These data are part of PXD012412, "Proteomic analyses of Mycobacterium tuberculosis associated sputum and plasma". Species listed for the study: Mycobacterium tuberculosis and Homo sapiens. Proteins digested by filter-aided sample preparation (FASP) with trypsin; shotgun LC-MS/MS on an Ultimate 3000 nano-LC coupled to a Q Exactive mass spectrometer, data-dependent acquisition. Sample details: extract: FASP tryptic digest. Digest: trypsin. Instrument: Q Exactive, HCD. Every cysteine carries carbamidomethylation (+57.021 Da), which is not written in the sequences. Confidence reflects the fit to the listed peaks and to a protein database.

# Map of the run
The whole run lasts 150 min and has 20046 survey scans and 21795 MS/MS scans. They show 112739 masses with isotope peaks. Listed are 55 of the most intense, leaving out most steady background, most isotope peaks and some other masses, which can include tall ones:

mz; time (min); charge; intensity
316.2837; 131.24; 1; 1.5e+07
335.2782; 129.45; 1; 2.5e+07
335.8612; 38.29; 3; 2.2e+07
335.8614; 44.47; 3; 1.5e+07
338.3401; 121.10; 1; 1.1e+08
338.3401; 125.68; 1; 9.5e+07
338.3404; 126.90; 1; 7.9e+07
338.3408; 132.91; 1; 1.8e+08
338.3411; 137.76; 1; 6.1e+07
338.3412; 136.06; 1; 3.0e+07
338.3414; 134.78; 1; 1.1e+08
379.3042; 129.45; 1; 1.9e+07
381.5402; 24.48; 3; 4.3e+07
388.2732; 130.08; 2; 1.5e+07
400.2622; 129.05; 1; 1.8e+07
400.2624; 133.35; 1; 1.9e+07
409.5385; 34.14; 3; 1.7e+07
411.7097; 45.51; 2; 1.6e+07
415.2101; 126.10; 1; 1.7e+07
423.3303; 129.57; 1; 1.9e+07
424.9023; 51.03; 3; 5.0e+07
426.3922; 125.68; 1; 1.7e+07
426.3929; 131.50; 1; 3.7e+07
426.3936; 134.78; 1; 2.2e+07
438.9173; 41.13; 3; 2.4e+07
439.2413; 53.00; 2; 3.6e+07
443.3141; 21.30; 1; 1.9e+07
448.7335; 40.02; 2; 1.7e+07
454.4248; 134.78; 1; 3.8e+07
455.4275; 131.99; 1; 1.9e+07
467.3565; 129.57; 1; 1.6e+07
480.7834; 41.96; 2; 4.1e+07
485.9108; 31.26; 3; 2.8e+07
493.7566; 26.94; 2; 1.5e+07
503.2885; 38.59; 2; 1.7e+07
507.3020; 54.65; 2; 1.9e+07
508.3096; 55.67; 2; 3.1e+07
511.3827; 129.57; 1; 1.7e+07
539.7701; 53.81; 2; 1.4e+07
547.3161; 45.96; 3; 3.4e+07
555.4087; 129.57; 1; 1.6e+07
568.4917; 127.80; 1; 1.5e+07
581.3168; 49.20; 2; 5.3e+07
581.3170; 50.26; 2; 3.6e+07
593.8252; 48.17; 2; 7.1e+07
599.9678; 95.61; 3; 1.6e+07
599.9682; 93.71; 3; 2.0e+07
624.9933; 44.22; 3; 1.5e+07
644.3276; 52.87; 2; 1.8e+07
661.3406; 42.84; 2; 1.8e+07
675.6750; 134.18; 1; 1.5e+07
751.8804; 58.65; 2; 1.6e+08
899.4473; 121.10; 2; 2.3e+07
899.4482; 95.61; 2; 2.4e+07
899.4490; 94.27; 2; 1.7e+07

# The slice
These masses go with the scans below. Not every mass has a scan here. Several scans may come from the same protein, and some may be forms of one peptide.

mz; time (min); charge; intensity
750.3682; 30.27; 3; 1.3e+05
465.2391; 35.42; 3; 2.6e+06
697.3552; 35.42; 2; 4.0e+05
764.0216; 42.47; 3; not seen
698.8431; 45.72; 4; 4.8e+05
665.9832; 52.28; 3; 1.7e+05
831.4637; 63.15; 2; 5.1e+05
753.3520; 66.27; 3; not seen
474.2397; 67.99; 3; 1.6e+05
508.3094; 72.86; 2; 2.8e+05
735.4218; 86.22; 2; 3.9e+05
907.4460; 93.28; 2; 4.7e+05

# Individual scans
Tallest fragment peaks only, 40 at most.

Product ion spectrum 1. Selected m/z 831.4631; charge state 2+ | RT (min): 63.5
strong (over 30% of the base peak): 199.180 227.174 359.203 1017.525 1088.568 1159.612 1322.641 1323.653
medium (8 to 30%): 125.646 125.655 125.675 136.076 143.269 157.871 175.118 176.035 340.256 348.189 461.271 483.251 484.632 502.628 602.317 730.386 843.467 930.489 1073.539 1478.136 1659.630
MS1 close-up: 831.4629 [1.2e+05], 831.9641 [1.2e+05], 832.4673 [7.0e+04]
Matched peaks: immonium Y at 136.076, y1 at 175.118, a2 at 199.180, b2 at 227.174, b3 at 340.256, int(IYA) at 348.189, y3 at 359.203, int(LIYA) at 461.271, y6 at 602.317, y7 at 730.386, y8 at 843.467, y9 at 930.489, y10 at 1017.525, y11 at 1088.568, y12 at 1159.612
Ranked matches:
1) LLIYAASSLQSGVPSR (0.99)
From: Immunoglobulin kappa variable 1-6 (IGKV1-6, A0A0C4DH72) (or a close relative)

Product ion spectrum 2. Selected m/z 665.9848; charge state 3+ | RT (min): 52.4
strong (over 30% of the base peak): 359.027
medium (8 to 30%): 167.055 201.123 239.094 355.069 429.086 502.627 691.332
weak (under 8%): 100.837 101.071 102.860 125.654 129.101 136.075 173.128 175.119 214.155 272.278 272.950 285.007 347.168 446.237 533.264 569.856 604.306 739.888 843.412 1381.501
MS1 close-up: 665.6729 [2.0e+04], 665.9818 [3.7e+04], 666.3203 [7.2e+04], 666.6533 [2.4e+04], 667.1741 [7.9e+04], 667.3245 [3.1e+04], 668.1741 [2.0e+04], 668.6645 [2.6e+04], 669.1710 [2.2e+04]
Matched peaks: immonium Q at 101.071, y1 at 175.119, y3 at 347.168, y4 at 446.237, y5 at 533.264, y6 at 604.306, y7 at 691.332
Ranked matches:
1) CAIQMTQSPSSLSASVGDR isolated at M+1 (0.90)
From: Immunoglobulin kappa variable 1-6 (IGKV1-6, A0A0C4DH72)

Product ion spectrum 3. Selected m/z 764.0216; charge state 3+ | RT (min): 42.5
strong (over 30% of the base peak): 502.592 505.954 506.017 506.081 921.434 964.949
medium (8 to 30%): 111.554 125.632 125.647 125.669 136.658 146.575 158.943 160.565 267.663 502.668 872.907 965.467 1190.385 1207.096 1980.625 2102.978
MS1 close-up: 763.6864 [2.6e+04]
Matched peaks: y16²⁺ at 872.907, y17²⁺ at 921.434, y18²⁺ at 964.949
Ranked matches:
1) MTQSPSSFSASTGDRVTITCR isolated at M+1 (0.60)
From: Immunoglobulin kappa variable 1-8 (IGKV1-8, A0A0C4DH67), if the peptide is right

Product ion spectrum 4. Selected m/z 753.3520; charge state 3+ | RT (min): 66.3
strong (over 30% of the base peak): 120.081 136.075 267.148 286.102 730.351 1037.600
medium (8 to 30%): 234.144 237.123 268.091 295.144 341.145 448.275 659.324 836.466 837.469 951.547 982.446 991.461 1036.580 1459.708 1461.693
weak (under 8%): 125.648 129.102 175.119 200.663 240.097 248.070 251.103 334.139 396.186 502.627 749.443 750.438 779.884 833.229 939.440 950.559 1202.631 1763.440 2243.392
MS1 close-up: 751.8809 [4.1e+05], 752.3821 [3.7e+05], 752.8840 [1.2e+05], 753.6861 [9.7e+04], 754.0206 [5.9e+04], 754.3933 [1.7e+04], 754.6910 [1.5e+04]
Matched peaks: immonium F at 120.081, y1 at 175.119, int(SC) at 248.070, a2 at 267.148, b2 at 295.144, int(PGAD) at 341.145, y5 at 659.324, y13²⁺ at 730.351, y14²⁺ at 779.884, y18²⁺ at 982.446, y8 at 991.461, y13 at 1459.708
Ranked matches:
1) FFSASCVPGADKGQFPNLCR (0.90)
From: Lactotransferrin (LTF, P02788)

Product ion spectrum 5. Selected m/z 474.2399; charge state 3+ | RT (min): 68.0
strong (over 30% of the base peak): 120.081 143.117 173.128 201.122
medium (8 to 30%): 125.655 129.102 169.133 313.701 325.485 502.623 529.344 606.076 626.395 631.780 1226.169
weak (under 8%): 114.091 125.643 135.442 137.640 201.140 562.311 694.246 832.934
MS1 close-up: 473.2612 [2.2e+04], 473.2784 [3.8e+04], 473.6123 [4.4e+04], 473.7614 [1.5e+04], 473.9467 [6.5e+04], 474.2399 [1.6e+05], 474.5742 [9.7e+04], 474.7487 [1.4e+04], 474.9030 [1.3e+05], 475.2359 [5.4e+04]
Matched peaks: nothing assigned
Ranked matches: no reliable match

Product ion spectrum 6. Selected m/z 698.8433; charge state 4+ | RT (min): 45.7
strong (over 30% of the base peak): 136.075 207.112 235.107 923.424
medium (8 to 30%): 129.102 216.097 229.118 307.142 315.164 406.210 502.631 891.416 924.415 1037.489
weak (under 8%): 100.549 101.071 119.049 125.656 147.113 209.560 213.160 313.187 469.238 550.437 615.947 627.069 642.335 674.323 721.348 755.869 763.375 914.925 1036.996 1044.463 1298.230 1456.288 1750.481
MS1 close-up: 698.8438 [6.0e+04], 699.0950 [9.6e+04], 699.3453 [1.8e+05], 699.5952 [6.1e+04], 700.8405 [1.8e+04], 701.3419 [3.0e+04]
Matched peaks: immonium Q at 101.071, y1-H2O at 129.102, immonium Y at 136.075, y1 at 147.113, a2 at 207.112, int(VL) at 213.160, int(SQ) at 216.097, b2 at 235.107, y2 at 307.142, int(PSK) at 313.187, int(SQV) at 315.164, y3 at 406.210, y16³⁺ at 615.947, y5 at 642.335, b7 at 721.348, y16²⁺ at 923.424, y9 at 1044.463
Ranked matches:
1) YAATSQVLLPSKDVM(ox)QGTDEHVVCK (0.90)
From: Immunoglobulin heavy constant mu (IGHM, P01871)

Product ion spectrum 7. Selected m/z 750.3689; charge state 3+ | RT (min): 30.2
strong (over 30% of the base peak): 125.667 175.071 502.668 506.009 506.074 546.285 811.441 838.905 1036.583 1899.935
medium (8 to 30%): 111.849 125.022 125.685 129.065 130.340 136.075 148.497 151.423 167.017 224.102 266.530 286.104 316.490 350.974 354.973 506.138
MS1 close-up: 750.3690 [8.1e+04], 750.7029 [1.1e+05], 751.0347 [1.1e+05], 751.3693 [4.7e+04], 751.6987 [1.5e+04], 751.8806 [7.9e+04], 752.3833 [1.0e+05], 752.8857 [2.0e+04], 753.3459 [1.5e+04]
Matched peaks: nothing assigned
Ranked matches: not identified

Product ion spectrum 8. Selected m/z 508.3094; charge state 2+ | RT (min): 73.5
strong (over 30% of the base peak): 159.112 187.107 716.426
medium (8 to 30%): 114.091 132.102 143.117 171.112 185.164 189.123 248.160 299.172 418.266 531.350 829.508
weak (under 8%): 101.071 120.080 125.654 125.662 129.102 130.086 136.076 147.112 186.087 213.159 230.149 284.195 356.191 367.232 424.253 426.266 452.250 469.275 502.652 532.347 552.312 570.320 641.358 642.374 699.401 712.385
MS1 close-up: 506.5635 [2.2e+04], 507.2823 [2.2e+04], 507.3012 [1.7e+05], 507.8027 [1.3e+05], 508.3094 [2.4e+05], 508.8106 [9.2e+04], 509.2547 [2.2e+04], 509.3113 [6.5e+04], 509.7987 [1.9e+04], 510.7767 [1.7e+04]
Matched peaks: immonium Q at 101.071, y1-H2O at 129.102, y1-NH3 at 130.086, int(LG-CO) at 143.117, y1 at 147.112, a2 at 159.112, int(LG) at 171.112, int(VL-CO) at 185.164, int(GQ) at 186.087, b2 at 187.107, int(VL) at 213.159, y2-H2O at 230.149, y2 at 248.160, int(LGI) at 284.195, int(LGQ) at 299.172, int(GQLG) at 356.191, y4 at 418.266, y5 at 531.350, y6-NH3 at 642.374, y7-NH3 at 699.401, y7 at 716.426, y8 at 829.508
Ranked matches:
1) SVLGQLGITK (0.99)
From: Alpha-1-antitrypsin (SERPINA1, P01009)

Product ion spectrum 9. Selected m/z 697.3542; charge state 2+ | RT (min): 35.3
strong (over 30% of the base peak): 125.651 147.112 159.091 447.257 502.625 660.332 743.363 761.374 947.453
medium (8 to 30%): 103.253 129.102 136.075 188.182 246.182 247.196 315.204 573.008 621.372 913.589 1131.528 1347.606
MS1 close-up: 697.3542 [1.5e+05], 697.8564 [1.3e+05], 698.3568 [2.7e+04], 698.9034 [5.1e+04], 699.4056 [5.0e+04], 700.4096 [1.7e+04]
Matched peaks: y1-H2O at 129.102, y1 at 147.112, immonium W at 159.091, y2 at 246.182, y3-H2O at 315.204, y4 at 447.257, b6 at 660.332, b7-H2O at 743.363, b7 at 761.374, b8 at 947.453, b10-NH3 at 1131.528
Ranked matches:
1) RSDTSLTWNSVK (0.90)
From: Lactotransferrin (LTF, P02788)

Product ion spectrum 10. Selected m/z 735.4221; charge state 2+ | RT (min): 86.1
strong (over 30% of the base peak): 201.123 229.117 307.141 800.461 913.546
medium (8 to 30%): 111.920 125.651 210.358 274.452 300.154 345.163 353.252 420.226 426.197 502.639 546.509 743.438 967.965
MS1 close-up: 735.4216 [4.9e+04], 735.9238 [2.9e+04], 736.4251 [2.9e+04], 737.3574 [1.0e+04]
Matched peaks: a2 at 201.123, b2 at 229.117, b3 at 300.154, y2 at 307.141, y3 at 420.226, b5-H2O at 426.197, y6 at 743.438, y7 at 800.461, y8 at 913.546
Ranked matches:
1) DIASGLIGPLIICK (0.99)
From: Ceruloplasmin (CP, P00450)

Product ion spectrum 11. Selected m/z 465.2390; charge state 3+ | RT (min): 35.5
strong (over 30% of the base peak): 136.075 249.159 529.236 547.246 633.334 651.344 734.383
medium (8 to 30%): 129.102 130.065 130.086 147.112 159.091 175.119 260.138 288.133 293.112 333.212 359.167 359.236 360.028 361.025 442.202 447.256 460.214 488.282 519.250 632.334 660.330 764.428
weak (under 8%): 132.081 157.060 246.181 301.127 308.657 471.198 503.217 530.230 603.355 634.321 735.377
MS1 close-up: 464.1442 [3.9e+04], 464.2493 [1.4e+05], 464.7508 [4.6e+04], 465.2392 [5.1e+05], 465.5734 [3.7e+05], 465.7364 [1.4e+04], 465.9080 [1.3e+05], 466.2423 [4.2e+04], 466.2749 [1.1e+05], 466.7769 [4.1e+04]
Same neutral mass as scan 9, in a different charge state and at about the same time. Shared peaks include scan 9's b6, y1, y2 and y4.
Matched peaks: y1-H2O at 129.102, y1-NH3 at 130.086, y1 at 147.112, immonium W at 159.091, y2 at 246.181, int(TW-CO) at 260.138, int(TW) at 288.133, int(WN) at 301.127, y5-NH3²⁺ at 308.657, y3 at 333.212, b3 at 359.167, b4-H2O at 442.202, y4 at 447.256, b4 at 460.214, a5 at 519.250, b5-H2O at 529.236, b5 at 547.246, a6 at 632.334, y5 at 633.334, b6 at 660.330, y6 at 734.383
Ranked matches:
1) RSDTSLTWNSVK (0.99)
From: Lactotransferrin (LTF, P02788)

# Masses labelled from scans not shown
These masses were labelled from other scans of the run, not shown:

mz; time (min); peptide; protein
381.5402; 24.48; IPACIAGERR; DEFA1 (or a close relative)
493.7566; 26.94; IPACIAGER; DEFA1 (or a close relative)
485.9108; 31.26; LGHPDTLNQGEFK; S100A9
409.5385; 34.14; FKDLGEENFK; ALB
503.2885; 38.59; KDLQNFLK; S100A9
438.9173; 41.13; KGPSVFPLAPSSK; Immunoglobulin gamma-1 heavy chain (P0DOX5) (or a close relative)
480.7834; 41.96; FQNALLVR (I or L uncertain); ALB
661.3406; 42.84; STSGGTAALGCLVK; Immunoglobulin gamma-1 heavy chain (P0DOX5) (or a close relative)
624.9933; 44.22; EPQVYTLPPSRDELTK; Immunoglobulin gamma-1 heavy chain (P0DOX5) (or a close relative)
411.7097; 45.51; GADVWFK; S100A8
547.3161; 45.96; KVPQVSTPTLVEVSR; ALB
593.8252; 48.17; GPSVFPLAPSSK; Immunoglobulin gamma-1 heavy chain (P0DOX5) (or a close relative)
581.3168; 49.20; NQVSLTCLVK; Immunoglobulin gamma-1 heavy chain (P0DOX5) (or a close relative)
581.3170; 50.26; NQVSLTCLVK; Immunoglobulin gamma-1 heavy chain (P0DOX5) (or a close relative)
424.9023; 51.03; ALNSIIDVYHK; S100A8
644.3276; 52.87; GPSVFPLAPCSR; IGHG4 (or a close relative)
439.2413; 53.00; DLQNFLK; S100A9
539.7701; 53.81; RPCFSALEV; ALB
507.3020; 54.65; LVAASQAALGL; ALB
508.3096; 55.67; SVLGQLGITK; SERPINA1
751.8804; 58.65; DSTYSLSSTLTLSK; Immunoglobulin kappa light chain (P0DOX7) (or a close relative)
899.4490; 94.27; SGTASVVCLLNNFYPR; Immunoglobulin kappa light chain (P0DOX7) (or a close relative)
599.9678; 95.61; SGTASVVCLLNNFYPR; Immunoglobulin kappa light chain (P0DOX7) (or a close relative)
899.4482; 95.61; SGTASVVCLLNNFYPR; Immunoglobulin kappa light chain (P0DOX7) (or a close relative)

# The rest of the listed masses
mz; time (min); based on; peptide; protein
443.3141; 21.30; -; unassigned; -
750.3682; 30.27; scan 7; unassigned; -
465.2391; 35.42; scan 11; RSDTSLTWNSVK; LTF
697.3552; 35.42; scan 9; RSDTSLTWNSVK; LTF
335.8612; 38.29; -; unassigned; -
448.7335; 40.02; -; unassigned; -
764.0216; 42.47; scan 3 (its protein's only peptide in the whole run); MTQSPSSFSASTGDRVTITCR isolated at M+1 (uncertain); IGKV1-8, if the peptide is right (rests on one peptide)
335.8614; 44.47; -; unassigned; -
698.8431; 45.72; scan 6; YAATSQVLLPSKDVM(ox)QGTDEHVVCK; IGHM
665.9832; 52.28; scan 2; CAIQMTQSPSSLSASVGDR isolated at M+1; IGKV1-6
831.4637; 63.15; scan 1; LLIYAASSLQSGVPSR; IGKV1-6 (or a close relative)
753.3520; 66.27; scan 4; FFSASCVPGADKGQFPNLCR; LTF
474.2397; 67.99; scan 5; unassigned; -
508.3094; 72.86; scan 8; SVLGQLGITK; SERPINA1
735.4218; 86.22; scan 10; DIASGLIGPLIICK; CP
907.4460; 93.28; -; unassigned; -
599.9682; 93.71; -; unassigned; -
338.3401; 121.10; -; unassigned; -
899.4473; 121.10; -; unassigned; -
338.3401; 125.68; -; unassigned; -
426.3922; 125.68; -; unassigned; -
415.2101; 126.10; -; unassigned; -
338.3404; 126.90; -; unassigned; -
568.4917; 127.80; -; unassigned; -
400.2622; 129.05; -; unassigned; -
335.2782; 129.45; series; probably an ethoxylated polymer, one of a series with steps of C2H4O; -
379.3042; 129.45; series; probably an ethoxylated polymer, one of a series with steps of C2H4O; -
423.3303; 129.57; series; probably an ethoxylated polymer, one of a series with steps of C2H4O; -
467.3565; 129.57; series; probably an ethoxylated polymer, one of a series with steps of C2H4O; -
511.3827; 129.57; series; probably an ethoxylated polymer, one of a series with steps of C2H4O; -
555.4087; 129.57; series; probably an ethoxylated polymer, one of a series with steps of C2H4O; -
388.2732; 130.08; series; probably an ethoxylated polymer, one of a series with steps of C2H4O; -
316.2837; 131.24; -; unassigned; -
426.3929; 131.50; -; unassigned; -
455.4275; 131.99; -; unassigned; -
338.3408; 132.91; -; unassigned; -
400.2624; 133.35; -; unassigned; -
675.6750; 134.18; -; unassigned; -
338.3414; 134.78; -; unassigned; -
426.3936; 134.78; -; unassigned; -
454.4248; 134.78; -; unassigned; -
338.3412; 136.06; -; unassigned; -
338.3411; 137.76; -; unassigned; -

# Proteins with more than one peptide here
- Scans 1 and 2: 2 peptides of Immunoglobulin kappa variable 1-6 (IGKV1-6, A0A0C4DH72). These scans cover residues 22-40 and 68-83 of its 117 residues. 1 of the peptides could also come from a close relative.
- Scans 4, 9 and 11: 2 peptides of Lactotransferrin (LTF, P02788). These scans cover residues 171-190 and 462-473 of its 710 residues.